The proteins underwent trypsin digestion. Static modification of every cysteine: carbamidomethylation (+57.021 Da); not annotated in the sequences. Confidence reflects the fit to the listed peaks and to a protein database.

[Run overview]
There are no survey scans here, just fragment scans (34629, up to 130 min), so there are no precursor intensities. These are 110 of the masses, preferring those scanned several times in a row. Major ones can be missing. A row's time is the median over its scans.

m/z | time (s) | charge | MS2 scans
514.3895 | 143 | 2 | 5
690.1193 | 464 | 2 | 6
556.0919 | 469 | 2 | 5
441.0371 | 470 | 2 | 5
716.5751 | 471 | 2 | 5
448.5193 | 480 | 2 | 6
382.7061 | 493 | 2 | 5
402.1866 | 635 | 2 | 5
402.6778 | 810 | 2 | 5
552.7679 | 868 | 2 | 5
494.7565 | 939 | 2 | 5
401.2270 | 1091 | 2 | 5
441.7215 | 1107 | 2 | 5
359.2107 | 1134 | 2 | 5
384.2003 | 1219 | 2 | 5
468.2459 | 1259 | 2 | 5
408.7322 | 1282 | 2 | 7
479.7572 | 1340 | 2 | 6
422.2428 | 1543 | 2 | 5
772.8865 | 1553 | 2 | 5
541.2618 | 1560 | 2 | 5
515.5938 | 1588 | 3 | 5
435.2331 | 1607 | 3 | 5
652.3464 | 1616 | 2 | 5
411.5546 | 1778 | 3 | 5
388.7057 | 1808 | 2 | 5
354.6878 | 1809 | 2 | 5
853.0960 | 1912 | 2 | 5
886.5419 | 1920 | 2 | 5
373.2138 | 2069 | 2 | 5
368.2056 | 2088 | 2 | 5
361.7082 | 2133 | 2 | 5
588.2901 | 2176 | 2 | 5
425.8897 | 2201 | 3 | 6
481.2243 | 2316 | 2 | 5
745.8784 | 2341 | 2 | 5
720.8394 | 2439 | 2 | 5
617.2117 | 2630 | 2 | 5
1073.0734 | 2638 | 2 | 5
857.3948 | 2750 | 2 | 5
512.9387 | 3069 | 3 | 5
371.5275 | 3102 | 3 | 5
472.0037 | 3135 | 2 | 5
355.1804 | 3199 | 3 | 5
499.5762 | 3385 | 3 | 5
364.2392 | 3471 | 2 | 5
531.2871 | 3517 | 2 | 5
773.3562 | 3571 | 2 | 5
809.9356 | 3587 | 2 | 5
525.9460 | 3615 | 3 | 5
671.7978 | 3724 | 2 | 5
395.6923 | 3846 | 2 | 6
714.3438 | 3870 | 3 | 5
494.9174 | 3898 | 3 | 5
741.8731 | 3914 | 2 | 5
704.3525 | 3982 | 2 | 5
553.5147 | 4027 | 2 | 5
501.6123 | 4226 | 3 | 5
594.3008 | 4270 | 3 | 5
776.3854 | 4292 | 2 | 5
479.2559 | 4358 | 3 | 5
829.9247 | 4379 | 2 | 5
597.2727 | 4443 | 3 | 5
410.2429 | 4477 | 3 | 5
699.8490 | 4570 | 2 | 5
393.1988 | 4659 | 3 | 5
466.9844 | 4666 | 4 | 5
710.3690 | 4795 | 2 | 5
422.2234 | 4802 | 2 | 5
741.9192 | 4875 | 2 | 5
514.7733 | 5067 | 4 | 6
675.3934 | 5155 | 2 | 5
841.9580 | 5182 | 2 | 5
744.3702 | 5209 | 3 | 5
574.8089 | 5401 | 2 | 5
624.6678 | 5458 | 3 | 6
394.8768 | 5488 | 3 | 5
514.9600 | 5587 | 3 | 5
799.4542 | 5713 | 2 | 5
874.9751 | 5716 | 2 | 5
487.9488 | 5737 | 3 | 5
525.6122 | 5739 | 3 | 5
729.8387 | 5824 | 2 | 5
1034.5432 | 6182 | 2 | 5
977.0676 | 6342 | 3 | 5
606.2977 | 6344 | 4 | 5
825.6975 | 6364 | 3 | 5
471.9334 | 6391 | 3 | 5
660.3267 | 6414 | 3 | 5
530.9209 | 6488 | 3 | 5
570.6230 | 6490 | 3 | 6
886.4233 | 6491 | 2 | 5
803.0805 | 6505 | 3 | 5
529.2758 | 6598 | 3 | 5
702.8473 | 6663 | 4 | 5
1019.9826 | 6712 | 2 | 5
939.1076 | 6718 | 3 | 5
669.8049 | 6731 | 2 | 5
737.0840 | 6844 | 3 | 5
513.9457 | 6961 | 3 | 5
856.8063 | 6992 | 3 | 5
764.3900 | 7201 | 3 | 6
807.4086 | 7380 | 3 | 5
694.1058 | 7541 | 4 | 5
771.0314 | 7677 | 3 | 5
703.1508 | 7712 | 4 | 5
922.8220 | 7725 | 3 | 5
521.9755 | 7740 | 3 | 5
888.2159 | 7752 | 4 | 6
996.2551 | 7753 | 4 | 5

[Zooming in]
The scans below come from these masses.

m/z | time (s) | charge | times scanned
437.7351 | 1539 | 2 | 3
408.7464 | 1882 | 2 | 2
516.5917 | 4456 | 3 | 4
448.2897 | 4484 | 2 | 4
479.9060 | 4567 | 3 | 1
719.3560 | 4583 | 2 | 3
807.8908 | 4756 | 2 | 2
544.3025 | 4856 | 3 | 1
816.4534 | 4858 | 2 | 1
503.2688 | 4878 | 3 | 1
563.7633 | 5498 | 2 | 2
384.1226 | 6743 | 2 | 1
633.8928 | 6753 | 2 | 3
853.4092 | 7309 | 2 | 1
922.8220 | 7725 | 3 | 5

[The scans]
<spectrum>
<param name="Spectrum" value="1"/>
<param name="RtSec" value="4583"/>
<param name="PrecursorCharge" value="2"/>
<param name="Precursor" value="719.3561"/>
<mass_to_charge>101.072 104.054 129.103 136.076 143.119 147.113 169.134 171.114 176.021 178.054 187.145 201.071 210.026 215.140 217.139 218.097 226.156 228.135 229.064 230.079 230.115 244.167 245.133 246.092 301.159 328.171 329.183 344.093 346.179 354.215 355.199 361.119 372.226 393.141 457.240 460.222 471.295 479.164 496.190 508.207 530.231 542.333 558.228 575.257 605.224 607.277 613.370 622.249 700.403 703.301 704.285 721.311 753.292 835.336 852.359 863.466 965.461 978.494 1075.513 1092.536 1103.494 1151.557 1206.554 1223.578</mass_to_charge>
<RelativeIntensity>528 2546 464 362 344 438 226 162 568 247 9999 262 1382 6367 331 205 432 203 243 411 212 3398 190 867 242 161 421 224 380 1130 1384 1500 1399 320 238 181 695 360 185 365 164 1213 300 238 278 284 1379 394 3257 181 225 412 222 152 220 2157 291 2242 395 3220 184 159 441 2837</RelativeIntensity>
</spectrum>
Ranking:
#1 TLMNDYSAAVQPK, secure, 99%
Assigned peaks: 147.113 is y1, 244.167 is y2, 372.226 is y3, 471.295 is y4, 542.333 is y5, 613.370 is y6, 700.403 is y7, 863.466 is y8, 978.494 is y9, 1092.536 is y10, 1223.578 is y11, 215.140 is b2, 346.179 is b3, 460.222 is b4, 575.257 is b5, 129.103 is y1-H2O, 226.156 is y2-H2O, 354.215 is y3-H2O, 355.199 is y3-NH3, 1075.513 is y10-NH3, 1206.554 is y11-NH3, 328.171 is b3-H2O, 558.228 is b5-NH3, 187.145 is a2, 143.119 is int AV-CO, 171.114 is int AV, 217.139 is int LM-CO, 218.097 is int MN-CO, 228.135 is int VQ, 230.079 is int ND, 230.115 is int SAA, 245.133 is int LM, 246.092 is int MN, 329.183 is int SAAV, 361.119 is int MND, 393.141 is int NDY, 101.072 is immonium Q, 104.054 is immonium M, 136.076 is immonium Y

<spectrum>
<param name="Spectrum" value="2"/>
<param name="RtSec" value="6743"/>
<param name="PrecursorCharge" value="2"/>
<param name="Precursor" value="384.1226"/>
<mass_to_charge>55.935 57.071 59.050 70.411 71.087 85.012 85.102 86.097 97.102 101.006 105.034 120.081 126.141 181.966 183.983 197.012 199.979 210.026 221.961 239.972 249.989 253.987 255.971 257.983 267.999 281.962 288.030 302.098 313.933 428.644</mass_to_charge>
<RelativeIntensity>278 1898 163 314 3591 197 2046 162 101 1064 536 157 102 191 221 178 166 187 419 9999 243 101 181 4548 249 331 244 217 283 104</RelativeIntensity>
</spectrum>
Ranking: unidentified

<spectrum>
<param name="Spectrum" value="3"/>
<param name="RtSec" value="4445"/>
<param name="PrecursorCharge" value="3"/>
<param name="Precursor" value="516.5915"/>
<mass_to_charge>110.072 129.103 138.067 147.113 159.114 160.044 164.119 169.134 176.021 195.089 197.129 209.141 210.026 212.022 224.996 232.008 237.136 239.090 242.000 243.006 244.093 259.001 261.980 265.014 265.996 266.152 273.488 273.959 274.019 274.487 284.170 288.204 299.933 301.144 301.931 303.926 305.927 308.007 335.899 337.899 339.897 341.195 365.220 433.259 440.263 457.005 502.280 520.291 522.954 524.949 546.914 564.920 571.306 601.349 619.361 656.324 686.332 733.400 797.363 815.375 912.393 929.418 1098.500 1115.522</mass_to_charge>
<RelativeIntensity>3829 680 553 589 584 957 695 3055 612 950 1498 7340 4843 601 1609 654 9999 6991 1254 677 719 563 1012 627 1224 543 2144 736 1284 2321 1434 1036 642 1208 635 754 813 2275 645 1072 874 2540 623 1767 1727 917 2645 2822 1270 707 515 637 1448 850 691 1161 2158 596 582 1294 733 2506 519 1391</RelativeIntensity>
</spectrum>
Ranking:
#1 HVPVSVNEDMVGHK, secure, 99%
Assigned peaks: 147.113 is y1, 284.170 is y2, 341.195 is y3, 440.263 is y4, 571.306 is y5, 686.332 is y6, 815.375 is y7, 929.418 is y8, 1115.522 is y10, 656.324 is y12++, 237.136 is b2, 433.259 is b4, 520.291 is b5, 619.361 is b6, 733.400 is b7, 129.103 is y1-H2O, 797.363 is y7-H2O, 912.393 is y8-NH3, 1098.500 is y10-NH3, 502.280 is b5-H2O, 601.349 is b6-H2O, 209.141 is a2, 169.134 is int VP-CO, 195.089 is int GH, 197.129 is int VP, 244.093 is int NE, 110.072 is immonium H

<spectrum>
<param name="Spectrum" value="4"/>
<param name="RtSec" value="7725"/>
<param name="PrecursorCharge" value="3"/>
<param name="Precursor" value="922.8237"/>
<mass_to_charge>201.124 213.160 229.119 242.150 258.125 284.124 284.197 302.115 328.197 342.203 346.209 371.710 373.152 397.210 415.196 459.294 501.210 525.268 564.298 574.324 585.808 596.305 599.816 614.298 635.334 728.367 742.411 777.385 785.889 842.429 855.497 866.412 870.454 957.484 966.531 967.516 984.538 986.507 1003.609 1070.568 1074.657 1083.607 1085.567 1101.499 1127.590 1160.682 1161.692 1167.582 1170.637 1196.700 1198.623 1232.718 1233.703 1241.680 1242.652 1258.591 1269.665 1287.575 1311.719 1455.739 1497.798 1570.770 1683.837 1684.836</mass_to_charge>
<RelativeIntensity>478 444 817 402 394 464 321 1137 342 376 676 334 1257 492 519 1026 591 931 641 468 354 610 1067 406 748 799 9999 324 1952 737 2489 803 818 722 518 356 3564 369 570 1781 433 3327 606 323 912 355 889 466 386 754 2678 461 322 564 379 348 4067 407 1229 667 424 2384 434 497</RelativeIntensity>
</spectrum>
Ranking:
#1 ALVWRDESLGAAWDIVEIPADLQAK, secure, 99%
Assigned peaks: 346.209 is y3, 459.294 is y4, 574.324 is y5, 742.411 is y7, 371.710 is y7++, 855.497 is y8, 984.538 is y9, 1083.607 is y10, 1196.700 is y11, 1311.719 is y12, 1497.798 is y13, 284.197 is b3, 870.454 is b7, 957.484 is b8, 1070.568 is b9, 1127.590 is b10, 564.298 is b10++, 1198.623 is b11, 599.816 is b11++, 1269.665 is b12, 635.334 is b12++, 1455.739 is b13, 728.367 is b13++, 1570.770 is b14, 785.889 is b14++, 1683.837 is b15, 842.429 is b15++, 201.124 is y2-NH3, 328.197 is y3-H2O, 966.531 is y9-H2O, 967.516 is y9-NH3, 1170.637 is a11, 213.160 is int LV, 229.119 is int DI, 242.150 is int LQ, 258.125 is int AW, 284.124 is int PAD, 302.115 is int WD, 342.203 is int IVE, 373.152 is int AWD, 397.210 is int IPAD, 415.196 is int WDI, 525.268 is int PADLQ, 596.305 is int PADLQA, 1684.836 is b15 13C

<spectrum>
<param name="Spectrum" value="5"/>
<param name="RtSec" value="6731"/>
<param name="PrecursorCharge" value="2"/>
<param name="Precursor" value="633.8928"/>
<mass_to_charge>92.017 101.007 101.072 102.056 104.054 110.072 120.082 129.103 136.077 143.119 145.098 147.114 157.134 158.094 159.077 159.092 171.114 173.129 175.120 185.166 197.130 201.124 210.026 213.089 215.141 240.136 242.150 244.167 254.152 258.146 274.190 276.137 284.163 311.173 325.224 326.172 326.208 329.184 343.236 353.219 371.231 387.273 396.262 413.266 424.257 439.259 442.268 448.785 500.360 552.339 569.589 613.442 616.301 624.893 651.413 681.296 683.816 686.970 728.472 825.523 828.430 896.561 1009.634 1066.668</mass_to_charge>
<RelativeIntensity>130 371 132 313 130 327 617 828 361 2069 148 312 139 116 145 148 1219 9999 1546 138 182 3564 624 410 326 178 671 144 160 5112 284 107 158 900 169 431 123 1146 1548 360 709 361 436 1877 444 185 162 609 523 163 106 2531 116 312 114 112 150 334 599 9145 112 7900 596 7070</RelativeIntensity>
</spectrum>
Ranking:
#1 SIGIAPDILLVR, secure, 99%
Assigned peaks: 175.120 is y1, 274.190 is y2, 387.273 is y3, 500.360 is y4, 613.442 is y5, 728.472 is y6, 825.523 is y7, 413.266 is y7++, 896.561 is y8, 448.785 is y8++, 1066.668 is y10, 201.124 is b2, 258.146 is b3, 371.231 is b4, 442.268 is b5, 158.094 is y1-NH3, 240.136 is b3-H2O, 353.219 is b4-H2O, 424.257 is b5-H2O, 173.129 is a2, 343.236 is a4, 624.893 is precursor-H2O++, 143.119 is int IG-CO, 171.114 is int IG, 213.089 is int PD, 242.150 is int GIA, 326.172 is int PDI, 439.259 is int PDIL, 552.339 is int PDILL, 651.413 is int PDILLV

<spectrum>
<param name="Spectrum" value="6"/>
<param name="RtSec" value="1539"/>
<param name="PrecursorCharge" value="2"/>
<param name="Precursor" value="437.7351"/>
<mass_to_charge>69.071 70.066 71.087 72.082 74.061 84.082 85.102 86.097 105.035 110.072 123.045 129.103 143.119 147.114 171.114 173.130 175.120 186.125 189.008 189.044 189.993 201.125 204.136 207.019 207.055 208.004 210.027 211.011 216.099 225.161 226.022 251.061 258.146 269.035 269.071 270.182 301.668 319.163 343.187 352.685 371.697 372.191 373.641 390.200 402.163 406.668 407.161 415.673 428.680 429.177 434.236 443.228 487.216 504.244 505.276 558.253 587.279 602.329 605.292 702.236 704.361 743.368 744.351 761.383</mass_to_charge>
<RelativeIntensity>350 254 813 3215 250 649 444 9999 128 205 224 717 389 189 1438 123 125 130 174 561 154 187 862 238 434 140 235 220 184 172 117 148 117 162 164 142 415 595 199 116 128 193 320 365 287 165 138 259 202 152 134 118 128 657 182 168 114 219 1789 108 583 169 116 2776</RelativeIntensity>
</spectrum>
Ranking:
#1 IGVTNADGK, secure, 99%
Assigned peaks: 147.114 is y1, 204.136 is y2, 319.163 is y3, 390.200 is y4, 504.244 is y5, 605.292 is y6, 704.361 is y7, 352.685 is y7++, 761.383 is y8, 171.114 is b2, 270.182 is b3, 129.103 is y1-H2O, 186.125 is y2-H2O, 372.191 is y4-H2O, 487.216 is y5-NH3, 587.279 is y6-H2O, 743.368 is y8-H2O, 744.351 is y8-NH3, 143.119 is a2, 173.130 is int VT-CO, 201.125 is int VT, 216.099 is int TN, 258.146 is int GVT, 402.163 is int TNAD, 72.082 is immonium V, 74.061 is immonium T, 84.082 is immonium K-NH3, 86.097 is immonium L/I

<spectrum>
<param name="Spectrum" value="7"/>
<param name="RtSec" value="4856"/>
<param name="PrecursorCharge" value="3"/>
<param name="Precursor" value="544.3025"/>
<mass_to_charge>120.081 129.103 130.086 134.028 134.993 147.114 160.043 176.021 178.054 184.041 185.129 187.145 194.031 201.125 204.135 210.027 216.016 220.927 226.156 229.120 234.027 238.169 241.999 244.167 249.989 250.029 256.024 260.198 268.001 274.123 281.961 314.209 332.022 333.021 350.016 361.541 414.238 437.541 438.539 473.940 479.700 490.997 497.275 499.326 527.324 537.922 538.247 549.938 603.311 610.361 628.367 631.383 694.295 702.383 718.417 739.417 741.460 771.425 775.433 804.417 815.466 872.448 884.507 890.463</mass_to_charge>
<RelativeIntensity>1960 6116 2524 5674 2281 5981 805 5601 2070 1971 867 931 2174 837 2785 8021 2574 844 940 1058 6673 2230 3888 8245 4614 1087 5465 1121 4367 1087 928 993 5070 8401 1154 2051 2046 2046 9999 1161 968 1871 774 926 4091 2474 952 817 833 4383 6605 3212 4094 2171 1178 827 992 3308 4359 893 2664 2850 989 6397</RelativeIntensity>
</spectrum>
Ranking:
#1 KGDIITIDGSSGQVLK, probable, 90%
Assigned peaks: 147.114 is y1, 260.198 is y2, 244.167 is y4++, 631.383 is y6, 718.417 is y7, 775.433 is y8, 890.463 is y9, 414.238 is b4, 527.324 is b5, 628.367 is b6, 741.460 is b7, 129.103 is y1-H2O, 130.086 is y1-NH3, 872.448 is y9-H2O, 610.361 is b6-H2O, 499.326 is a5

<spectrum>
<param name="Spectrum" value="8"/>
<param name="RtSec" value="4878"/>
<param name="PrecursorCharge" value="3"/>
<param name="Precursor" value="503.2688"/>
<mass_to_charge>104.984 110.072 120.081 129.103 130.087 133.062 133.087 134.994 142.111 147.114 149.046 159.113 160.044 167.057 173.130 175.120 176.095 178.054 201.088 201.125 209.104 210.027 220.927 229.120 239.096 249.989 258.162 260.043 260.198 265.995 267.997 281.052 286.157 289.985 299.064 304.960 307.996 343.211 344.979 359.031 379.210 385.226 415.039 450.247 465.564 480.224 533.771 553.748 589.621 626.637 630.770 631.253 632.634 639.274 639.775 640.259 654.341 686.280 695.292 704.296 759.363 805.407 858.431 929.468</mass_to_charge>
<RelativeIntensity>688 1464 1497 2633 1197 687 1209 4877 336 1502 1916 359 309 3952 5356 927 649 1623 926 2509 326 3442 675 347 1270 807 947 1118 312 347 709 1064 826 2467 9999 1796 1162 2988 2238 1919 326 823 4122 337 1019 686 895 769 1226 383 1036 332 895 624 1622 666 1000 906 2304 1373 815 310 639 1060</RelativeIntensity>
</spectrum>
Ranking:
#1 SLGALHAVSDVDPAR, favoured, 75%
Assigned peaks: 175.120 is y1, 343.211 is y3, 759.363 is y7, 858.431 is y8, 929.468 is y9, 533.771 is y10++, 654.341 is y13++, 201.125 is b2, 173.130 is a2, 110.072 is immonium H

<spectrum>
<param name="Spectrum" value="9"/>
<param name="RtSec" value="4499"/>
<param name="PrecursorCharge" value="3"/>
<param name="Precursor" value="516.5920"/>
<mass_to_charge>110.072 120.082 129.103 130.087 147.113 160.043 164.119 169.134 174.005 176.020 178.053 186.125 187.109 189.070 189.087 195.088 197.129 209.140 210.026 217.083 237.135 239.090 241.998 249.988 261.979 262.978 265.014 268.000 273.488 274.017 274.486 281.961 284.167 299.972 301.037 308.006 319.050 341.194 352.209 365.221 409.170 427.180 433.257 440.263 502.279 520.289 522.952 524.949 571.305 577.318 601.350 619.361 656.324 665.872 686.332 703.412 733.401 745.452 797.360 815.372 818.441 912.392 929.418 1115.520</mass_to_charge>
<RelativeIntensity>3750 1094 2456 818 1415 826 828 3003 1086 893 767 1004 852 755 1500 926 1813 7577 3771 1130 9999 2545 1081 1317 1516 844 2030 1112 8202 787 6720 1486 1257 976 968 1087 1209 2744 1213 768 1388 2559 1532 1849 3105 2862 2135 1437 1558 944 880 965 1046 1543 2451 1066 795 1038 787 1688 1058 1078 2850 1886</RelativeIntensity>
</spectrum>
The same precursor as scan 3. Recurring here: scan 3's y3, y4, y5, y6, y7, y8, y10 and y12++.
Ranking:
#1 HVPVSVNEDMVGHK, secure, 99%
Assigned peaks: 147.113 is y1, 341.194 is y3, 440.263 is y4, 571.305 is y5, 686.332 is y6, 815.372 is y7, 929.418 is y8, 1115.520 is y10, 656.324 is y12++, 237.135 is b2, 433.257 is b4, 520.289 is b5, 619.361 is b6, 733.401 is b7, 129.103 is y1-H2O, 130.087 is y1-NH3, 797.360 is y7-H2O, 912.392 is y8-NH3, 502.279 is b5-H2O, 601.350 is b6-H2O, 209.140 is a2, 169.134 is int VP-CO, 187.109 is int VS, 195.088 is int GH, 197.129 is int VP, 110.072 is immonium H

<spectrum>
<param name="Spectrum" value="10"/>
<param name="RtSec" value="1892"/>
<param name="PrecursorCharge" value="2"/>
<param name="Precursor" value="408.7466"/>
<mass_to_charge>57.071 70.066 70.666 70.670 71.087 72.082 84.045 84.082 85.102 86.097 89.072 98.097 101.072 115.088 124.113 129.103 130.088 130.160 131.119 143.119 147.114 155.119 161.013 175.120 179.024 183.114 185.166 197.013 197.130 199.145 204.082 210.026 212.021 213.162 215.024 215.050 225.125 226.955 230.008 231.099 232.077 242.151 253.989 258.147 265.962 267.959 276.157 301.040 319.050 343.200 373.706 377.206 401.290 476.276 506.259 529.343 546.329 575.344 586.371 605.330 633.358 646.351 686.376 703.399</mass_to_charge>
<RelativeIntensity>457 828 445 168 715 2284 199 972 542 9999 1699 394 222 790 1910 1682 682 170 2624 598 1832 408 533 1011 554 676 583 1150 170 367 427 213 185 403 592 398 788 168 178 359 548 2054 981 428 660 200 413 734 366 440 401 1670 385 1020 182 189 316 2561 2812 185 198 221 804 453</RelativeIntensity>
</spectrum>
Ranking:
#1 LQVVTEK, probable, 95%
Assigned peaks: 147.114 is y1, 276.157 is y2, 377.206 is y3, 476.276 is y4, 575.344 is y5, 703.399 is y6, 242.151 is b2, 129.103 is y1-H2O, 130.088 is y1-NH3, 258.147 is y2-H2O, 686.376 is y6-NH3, 343.200 is y6-H2O++, 225.125 is b2-NH3, 199.145 is int VV, 231.099 is int TE, 72.082 is immonium V, 84.045 is immonium E-H2O, 84.082 is immonium K-NH3, 86.097 is immonium L/I, 101.072 is immonium Q

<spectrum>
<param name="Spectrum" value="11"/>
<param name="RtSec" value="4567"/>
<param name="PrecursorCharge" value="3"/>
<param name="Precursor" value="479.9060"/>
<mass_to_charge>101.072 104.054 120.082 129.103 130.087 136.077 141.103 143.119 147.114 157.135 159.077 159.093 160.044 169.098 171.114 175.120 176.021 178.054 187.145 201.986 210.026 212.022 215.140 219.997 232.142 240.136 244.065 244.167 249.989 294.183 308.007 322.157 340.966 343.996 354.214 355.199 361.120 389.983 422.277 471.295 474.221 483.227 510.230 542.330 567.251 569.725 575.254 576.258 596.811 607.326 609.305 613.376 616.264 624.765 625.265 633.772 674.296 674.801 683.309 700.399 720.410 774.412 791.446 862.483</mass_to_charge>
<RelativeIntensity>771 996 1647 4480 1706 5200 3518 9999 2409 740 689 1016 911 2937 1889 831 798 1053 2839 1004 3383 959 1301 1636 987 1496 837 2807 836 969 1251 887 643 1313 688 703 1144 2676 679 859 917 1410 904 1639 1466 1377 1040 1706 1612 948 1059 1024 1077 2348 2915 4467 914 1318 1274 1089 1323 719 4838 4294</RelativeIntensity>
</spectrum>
The same neutral mass as scan 1, in a different charge state and at about the same time. The peaks in common include scan 1's b2, b5, y1, y2, y4, y5, y6 and y7.
Ranking:
#1 TLMNDYSAAVQPK, secure, 99%
Assigned peaks: 147.114 is y1, 244.167 is y2, 471.295 is y4, 542.330 is y5, 613.376 is y6, 700.399 is y7, 215.140 is b2, 575.254 is b5, 129.103 is y1-H2O, 130.087 is y1-NH3, 354.214 is y3-H2O, 355.199 is y3-NH3, 187.145 is a2, 361.120 is int MND, 101.072 is immonium Q, 104.054 is immonium M, 136.077 is immonium Y

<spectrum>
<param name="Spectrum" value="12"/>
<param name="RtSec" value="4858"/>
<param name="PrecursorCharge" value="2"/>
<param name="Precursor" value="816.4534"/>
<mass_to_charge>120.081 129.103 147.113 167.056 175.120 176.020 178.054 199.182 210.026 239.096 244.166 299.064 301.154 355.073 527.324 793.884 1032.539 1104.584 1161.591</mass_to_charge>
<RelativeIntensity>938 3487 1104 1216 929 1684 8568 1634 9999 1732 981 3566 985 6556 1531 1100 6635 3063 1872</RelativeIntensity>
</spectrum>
Ranking:
#1 KGDIITIDGSSGQVLK with an M+1 precursor, uncertain, 60%
Assigned peaks: 147.113 is y1, 1104.584 is y11, 301.154 is b3, 527.324 is b5, 129.103 is y1-H2O

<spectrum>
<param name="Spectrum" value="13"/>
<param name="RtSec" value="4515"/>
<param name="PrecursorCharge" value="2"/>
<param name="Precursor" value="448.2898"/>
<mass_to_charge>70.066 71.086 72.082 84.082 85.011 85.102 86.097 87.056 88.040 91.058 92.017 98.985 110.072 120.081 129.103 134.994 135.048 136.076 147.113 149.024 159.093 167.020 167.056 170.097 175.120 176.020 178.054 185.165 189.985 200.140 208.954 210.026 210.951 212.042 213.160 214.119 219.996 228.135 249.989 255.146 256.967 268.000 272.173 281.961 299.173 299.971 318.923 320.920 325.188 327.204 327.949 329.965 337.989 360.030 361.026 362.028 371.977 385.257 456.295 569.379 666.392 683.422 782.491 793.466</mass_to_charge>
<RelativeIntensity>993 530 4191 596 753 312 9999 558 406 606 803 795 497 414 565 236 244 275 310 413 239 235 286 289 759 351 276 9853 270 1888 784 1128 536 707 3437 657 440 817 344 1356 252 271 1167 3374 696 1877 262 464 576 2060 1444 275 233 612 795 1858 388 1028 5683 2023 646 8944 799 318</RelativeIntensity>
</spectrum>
Ranking:
#1 LVNIALPR, secure, 99%
Assigned peaks: 175.120 is y1, 272.173 is y2, 385.257 is y3, 456.295 is y4, 569.379 is y5, 683.422 is y6, 782.491 is y7, 213.160 is b2, 327.204 is b3, 255.146 is y2-NH3, 666.392 is y6-NH3, 185.165 is a2, 200.140 is int NI-CO, 214.119 is int VN, 228.135 is int NI, 299.173 is int NIA, 70.066 is immonium P, 72.082 is immonium V, 86.097 is immonium L/I, 87.056 is immonium N

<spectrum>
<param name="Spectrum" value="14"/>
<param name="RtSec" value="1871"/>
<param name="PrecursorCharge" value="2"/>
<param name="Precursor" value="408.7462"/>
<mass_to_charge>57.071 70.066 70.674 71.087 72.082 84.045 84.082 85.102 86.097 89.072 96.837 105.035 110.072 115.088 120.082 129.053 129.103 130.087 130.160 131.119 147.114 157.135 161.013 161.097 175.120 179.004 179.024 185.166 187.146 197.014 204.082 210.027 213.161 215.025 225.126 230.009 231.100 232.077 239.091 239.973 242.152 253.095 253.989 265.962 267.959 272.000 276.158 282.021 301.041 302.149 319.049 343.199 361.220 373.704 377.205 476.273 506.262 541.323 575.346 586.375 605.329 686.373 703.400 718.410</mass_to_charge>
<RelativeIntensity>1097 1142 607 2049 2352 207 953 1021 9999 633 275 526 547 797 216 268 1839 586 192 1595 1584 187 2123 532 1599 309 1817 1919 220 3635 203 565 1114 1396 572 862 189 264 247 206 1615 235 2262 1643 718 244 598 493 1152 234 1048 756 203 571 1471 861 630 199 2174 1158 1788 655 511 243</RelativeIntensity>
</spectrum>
Same precursor as scan 10 and at about the same time. The peaks in common include that scan's b2, y1, y2, y3, y4, y5 and y6.
Ranking:
#1 LQVVTEK, probable, 95%
Assigned peaks: 147.114 is y1, 276.158 is y2, 377.205 is y3, 476.273 is y4, 575.346 is y5, 703.400 is y6, 242.152 is b2, 129.103 is y1-H2O, 130.087 is y1-NH3, 686.373 is y6-NH3, 343.199 is y6-H2O++, 225.126 is b2-NH3, 72.082 is immonium V, 84.045 is immonium E-H2O, 84.082 is immonium K-NH3, 86.097 is immonium L/I

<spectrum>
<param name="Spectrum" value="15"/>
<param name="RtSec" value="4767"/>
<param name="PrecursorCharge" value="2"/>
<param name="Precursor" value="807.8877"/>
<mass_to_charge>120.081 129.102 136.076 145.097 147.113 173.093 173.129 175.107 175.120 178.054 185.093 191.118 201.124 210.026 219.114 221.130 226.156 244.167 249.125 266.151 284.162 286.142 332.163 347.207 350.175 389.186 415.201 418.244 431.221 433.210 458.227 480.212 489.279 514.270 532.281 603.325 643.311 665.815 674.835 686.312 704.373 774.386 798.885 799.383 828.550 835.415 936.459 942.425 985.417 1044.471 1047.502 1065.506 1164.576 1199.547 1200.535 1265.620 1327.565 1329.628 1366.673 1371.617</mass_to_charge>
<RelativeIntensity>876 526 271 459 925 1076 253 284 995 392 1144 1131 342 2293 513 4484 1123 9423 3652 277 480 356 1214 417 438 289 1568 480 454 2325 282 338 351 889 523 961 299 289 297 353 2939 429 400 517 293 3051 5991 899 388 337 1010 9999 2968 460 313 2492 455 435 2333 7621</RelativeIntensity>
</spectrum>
Ranking:
#1 TFTTVETMTNAATAR, probable, 90%
Assigned peaks: 175.120 is y1, 347.207 is y3, 418.244 is y4, 489.279 is y5, 603.325 is y6, 704.373 is y7, 835.415 is y8, 936.459 is y9, 1065.506 is y10, 1164.576 is y11, 1265.620 is y12, 1366.673 is y13, 249.125 is b2, 350.175 is b3, 1047.502 is y10-H2O, 674.835 is y13-H2O++, 332.163 is b3-H2O, 433.210 is b4-H2O, 532.281 is b5-H2O, 221.130 is a2, 799.383 is precursor-NH3++, 145.097 is int AT-CO, 173.093 is int AT, 173.129 is int TV-CO, 201.124 is int TV, 120.081 is immonium F

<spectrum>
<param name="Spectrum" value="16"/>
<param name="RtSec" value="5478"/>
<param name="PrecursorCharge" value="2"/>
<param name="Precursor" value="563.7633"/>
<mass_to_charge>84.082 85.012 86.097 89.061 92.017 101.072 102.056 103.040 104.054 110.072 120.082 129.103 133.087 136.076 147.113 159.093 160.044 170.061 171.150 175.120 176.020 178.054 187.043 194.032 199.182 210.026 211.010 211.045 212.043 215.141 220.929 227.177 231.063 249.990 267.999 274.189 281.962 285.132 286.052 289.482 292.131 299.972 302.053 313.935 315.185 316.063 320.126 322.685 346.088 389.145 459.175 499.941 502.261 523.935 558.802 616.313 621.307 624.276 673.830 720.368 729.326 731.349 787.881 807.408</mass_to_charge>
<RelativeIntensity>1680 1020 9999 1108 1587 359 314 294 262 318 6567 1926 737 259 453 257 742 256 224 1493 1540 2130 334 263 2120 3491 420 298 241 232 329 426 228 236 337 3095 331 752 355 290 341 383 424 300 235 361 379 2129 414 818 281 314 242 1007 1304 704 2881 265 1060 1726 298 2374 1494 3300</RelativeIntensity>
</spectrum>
Ranking:
#1 DGFSVTMDVR, secure, 99%
Assigned peaks: 175.120 is y1, 274.189 is y2, 621.307 is y5, 720.368 is y6, 807.408 is y7, 320.126 is b3, 389.145 is b4-H2O, 292.131 is a3, 104.054 is immonium M, 120.082 is immonium F

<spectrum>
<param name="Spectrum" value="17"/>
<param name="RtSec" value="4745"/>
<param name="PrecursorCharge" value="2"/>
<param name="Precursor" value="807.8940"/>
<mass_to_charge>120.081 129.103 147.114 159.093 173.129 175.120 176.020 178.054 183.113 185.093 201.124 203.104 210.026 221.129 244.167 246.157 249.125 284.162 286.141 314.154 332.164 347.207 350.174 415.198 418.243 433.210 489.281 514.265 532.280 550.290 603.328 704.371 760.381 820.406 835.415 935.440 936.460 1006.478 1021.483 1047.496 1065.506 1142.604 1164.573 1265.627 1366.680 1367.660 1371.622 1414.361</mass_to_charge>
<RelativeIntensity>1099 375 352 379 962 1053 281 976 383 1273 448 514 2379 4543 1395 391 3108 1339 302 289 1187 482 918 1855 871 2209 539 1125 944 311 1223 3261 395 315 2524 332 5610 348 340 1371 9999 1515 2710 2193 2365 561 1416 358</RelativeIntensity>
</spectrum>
The same precursor as scan 15 and at about the same time. Shared peaks include that scan's y6, y7, y8, y9, y10, y11, y12 and y13.
Ranking:
#1 TFTTVETMTNAATAR, secure, 99%
Assigned peaks: 175.120 is y1, 246.157 is y2, 347.207 is y3, 418.243 is y4, 489.281 is y5, 603.328 is y6, 704.371 is y7, 835.415 is y8, 936.460 is y9, 1065.506 is y10, 1164.573 is y11, 1265.627 is y12, 1366.680 is y13, 249.125 is b2, 350.174 is b3, 550.290 is b5, 1047.496 is y10-H2O, 332.164 is b3-H2O, 433.210 is b4-H2O, 532.280 is b5-H2O, 221.129 is a2, 173.129 is int TV-CO, 183.113 is int TV-H2O, 185.093 is int TT-H2O, 201.124 is int TV, 203.104 is int TT, 120.081 is immonium F

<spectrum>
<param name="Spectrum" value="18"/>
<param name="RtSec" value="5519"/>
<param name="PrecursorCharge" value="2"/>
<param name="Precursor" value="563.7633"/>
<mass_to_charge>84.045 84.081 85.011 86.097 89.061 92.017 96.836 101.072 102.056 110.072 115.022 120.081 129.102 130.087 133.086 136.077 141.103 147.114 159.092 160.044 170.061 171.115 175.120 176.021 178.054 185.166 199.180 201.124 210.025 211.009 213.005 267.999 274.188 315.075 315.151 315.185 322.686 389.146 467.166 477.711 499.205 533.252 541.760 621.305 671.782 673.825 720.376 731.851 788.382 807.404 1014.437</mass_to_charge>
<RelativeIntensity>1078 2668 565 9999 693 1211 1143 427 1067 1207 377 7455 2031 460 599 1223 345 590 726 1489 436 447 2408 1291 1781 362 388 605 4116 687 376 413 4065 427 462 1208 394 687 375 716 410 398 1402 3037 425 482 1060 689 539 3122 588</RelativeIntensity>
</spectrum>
The same precursor as scan 16. Recurring here: that scan's y1, y2, y5, y6 and y7.
Ranking:
#1 DGFSVTMDVR, secure, 99%
Assigned peaks: 175.120 is y1, 274.188 is y2, 621.305 is y5, 720.376 is y6, 807.404 is y7, 389.146 is b4-H2O, 120.081 is immonium F

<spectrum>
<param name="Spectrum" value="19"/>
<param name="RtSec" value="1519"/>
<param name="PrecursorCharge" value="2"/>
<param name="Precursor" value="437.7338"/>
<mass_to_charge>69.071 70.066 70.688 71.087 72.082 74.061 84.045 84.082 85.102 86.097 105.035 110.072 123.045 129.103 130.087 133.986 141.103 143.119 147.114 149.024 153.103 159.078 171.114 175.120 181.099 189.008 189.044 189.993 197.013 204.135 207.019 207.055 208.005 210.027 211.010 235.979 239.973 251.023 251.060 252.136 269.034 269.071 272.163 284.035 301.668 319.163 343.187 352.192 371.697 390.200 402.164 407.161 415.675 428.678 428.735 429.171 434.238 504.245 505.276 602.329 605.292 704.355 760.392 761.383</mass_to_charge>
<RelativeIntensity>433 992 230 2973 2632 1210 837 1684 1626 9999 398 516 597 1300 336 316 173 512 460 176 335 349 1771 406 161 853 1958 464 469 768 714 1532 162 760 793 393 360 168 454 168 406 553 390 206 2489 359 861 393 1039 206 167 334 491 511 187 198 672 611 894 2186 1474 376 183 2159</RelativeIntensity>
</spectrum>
Same precursor as scan 6 and at about the same time. Recurring here: that scan's y1, y2, y3, y4, y5, y6, y7 and y8.
Ranking:
#1 IGVTNADGK, secure, 99%
Assigned peaks: 147.114 is y1, 204.135 is y2, 319.163 is y3, 390.200 is y4, 504.245 is y5, 605.292 is y6, 704.355 is y7, 761.383 is y8, 171.114 is b2, 129.103 is y1-H2O, 130.087 is y1-NH3, 153.103 is b2-H2O, 143.119 is a2, 428.735 is precursor-H2O++, 402.164 is int TNAD, 72.082 is immonium V, 74.061 is immonium T, 84.082 is immonium K-NH3, 86.097 is immonium L/I
Probably co-isolated: LGTPAGTTR [z=2] - 175.120 is y1, 272.163 is b3, 434.238 is y4, 505.276 is y5, 602.329 is y6

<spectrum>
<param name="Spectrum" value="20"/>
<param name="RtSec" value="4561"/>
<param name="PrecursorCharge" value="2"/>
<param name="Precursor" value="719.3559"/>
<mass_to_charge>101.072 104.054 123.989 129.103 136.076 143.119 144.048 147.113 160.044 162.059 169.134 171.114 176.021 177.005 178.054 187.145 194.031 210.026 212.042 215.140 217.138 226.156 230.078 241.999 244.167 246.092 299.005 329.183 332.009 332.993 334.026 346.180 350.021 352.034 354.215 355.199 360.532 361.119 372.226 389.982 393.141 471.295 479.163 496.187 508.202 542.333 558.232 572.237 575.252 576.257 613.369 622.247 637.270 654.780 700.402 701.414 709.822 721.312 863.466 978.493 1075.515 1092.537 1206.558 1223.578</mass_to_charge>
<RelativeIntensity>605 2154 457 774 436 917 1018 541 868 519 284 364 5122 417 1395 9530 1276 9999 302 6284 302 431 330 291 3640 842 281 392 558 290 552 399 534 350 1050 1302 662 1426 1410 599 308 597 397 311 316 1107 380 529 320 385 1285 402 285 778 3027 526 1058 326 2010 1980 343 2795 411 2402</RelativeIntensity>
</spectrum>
Same precursor as scan 1 and at about the same time. Shared peaks include that scan's y4, y5, y6, y7, y8, y9, y10 and y11.
Ranking:
#1 TLMNDYSAAVQPK, secure, 99%
Assigned peaks: 147.113 is y1, 244.167 is y2, 372.226 is y3, 471.295 is y4, 542.333 is y5, 613.369 is y6, 700.402 is y7, 863.466 is y8, 978.493 is y9, 1092.537 is y10, 1223.578 is y11, 215.140 is b2, 346.180 is b3, 575.252 is b5, 129.103 is y1-H2O, 226.156 is y2-H2O, 354.215 is y3-H2O, 355.199 is y3-NH3, 1075.515 is y10-NH3, 1206.558 is y11-NH3, 187.145 is a2, 143.119 is int AV-CO, 171.114 is int AV, 230.078 is int ND, 246.092 is int MN, 329.183 is int SAAV, 361.119 is int MND, 393.141 is int NDY, 101.072 is immonium Q, 104.054 is immonium M, 136.076 is immonium Y

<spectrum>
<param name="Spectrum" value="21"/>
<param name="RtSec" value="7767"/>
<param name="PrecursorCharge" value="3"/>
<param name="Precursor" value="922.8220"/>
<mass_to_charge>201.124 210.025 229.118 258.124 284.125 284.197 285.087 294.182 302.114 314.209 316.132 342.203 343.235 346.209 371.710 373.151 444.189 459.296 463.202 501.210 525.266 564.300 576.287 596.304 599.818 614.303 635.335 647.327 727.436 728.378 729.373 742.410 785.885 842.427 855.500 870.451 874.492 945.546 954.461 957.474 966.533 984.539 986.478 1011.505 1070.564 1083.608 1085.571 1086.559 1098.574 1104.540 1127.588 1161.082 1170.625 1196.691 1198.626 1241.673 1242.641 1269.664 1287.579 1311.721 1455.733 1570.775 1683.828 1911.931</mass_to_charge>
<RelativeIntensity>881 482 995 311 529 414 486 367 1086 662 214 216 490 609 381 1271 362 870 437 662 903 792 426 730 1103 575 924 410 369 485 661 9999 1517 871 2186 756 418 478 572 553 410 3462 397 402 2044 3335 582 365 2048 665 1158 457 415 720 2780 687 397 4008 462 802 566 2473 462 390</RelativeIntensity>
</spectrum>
Same precursor as scan 4. Recurring here: scan 4's y4, y7, y7++, y8, y9, y10, y11 and y12.
Ranking:
#1 ALVWRDESLGAAWDIVEIPADLQAK, secure, 99%
Assigned peaks: 346.209 is y3, 459.296 is y4, 742.410 is y7, 371.710 is y7++, 855.500 is y8, 984.539 is y9, 1083.608 is y10, 1196.691 is y11, 1311.721 is y12, 284.197 is b3, 870.451 is b7, 957.474 is b8, 1070.564 is b9, 1127.588 is b10, 564.300 is b10++, 1198.626 is b11, 599.818 is b11++, 1269.664 is b12, 635.335 is b12++, 1455.733 is b13, 728.378 is b13++, 1570.775 is b14, 785.885 is b14++, 842.427 is b15++, 201.124 is y2-NH3, 966.533 is y9-H2O, 1170.625 is a11, 1241.673 is a12, 229.118 is int DI, 258.124 is int AW, 284.125 is int PAD, 302.114 is int WD, 342.203 is int IVE, 373.151 is int AWD, 444.189 is int AAWD, 525.266 is int PADLQ, 596.304 is int PADLQA

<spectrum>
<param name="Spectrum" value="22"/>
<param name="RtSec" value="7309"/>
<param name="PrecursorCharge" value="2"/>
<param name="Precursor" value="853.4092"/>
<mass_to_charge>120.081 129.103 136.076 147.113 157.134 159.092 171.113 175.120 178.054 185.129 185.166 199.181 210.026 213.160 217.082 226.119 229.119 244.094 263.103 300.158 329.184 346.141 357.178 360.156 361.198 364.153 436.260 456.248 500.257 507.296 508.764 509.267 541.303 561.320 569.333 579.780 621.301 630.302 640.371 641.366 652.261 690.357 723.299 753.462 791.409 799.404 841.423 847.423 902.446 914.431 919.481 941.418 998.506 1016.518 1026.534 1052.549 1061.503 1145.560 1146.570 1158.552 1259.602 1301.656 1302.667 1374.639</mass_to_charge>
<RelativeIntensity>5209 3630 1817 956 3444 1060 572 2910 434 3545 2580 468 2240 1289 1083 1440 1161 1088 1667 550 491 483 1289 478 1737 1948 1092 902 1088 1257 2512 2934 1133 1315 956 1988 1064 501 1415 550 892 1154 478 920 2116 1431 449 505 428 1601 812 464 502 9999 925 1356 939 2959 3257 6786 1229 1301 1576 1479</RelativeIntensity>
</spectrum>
Ranking:
#1 ALFDTPFDYEAFAAK, secure, 99%
Assigned peaks: 147.113 is y1, 436.260 is y4, 507.296 is y5, 799.404 is y7, 914.431 is y8, 1061.503 is y9, 1158.552 is y10, 579.780 is y10++, 1259.602 is y11, 630.302 is y11++, 1374.639 is y12, 185.129 is b2, 129.103 is y1-H2O, 621.301 is y11-H2O++, 157.134 is a2, 346.141 is int FDT-H2O, 360.156 is int PFD, 364.153 is int FDT, 652.261 is int PFDYE, 723.299 is int PFDYEA, 120.081 is immonium F, 136.076 is immonium Y

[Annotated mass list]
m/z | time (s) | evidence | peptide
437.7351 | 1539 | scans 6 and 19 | IGVTNADGK
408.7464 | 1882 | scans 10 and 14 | LQVVTEK
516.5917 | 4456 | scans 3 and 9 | HVPVSVNEDMVGHK
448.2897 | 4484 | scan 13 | LVNIALPR
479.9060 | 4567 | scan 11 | TLMNDYSAAVQPK
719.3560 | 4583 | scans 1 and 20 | TLMNDYSAAVQPK
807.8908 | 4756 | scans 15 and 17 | TFTTVETMTNAATAR
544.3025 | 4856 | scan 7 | KGDIITIDGSSGQVLK
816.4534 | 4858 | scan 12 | KGDIITIDGSSGQVLK with an M+1 precursor (uncertain)
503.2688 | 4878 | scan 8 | SLGALHAVSDVDPAR (uncertain)
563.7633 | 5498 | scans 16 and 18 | DGFSVTMDVR
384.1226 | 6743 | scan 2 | unknown
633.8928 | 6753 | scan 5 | SIGIAPDILLVR
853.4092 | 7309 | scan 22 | ALFDTPFDYEAFAAK
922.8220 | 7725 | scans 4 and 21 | ALVWRDESLGAAWDIVEIPADLQAK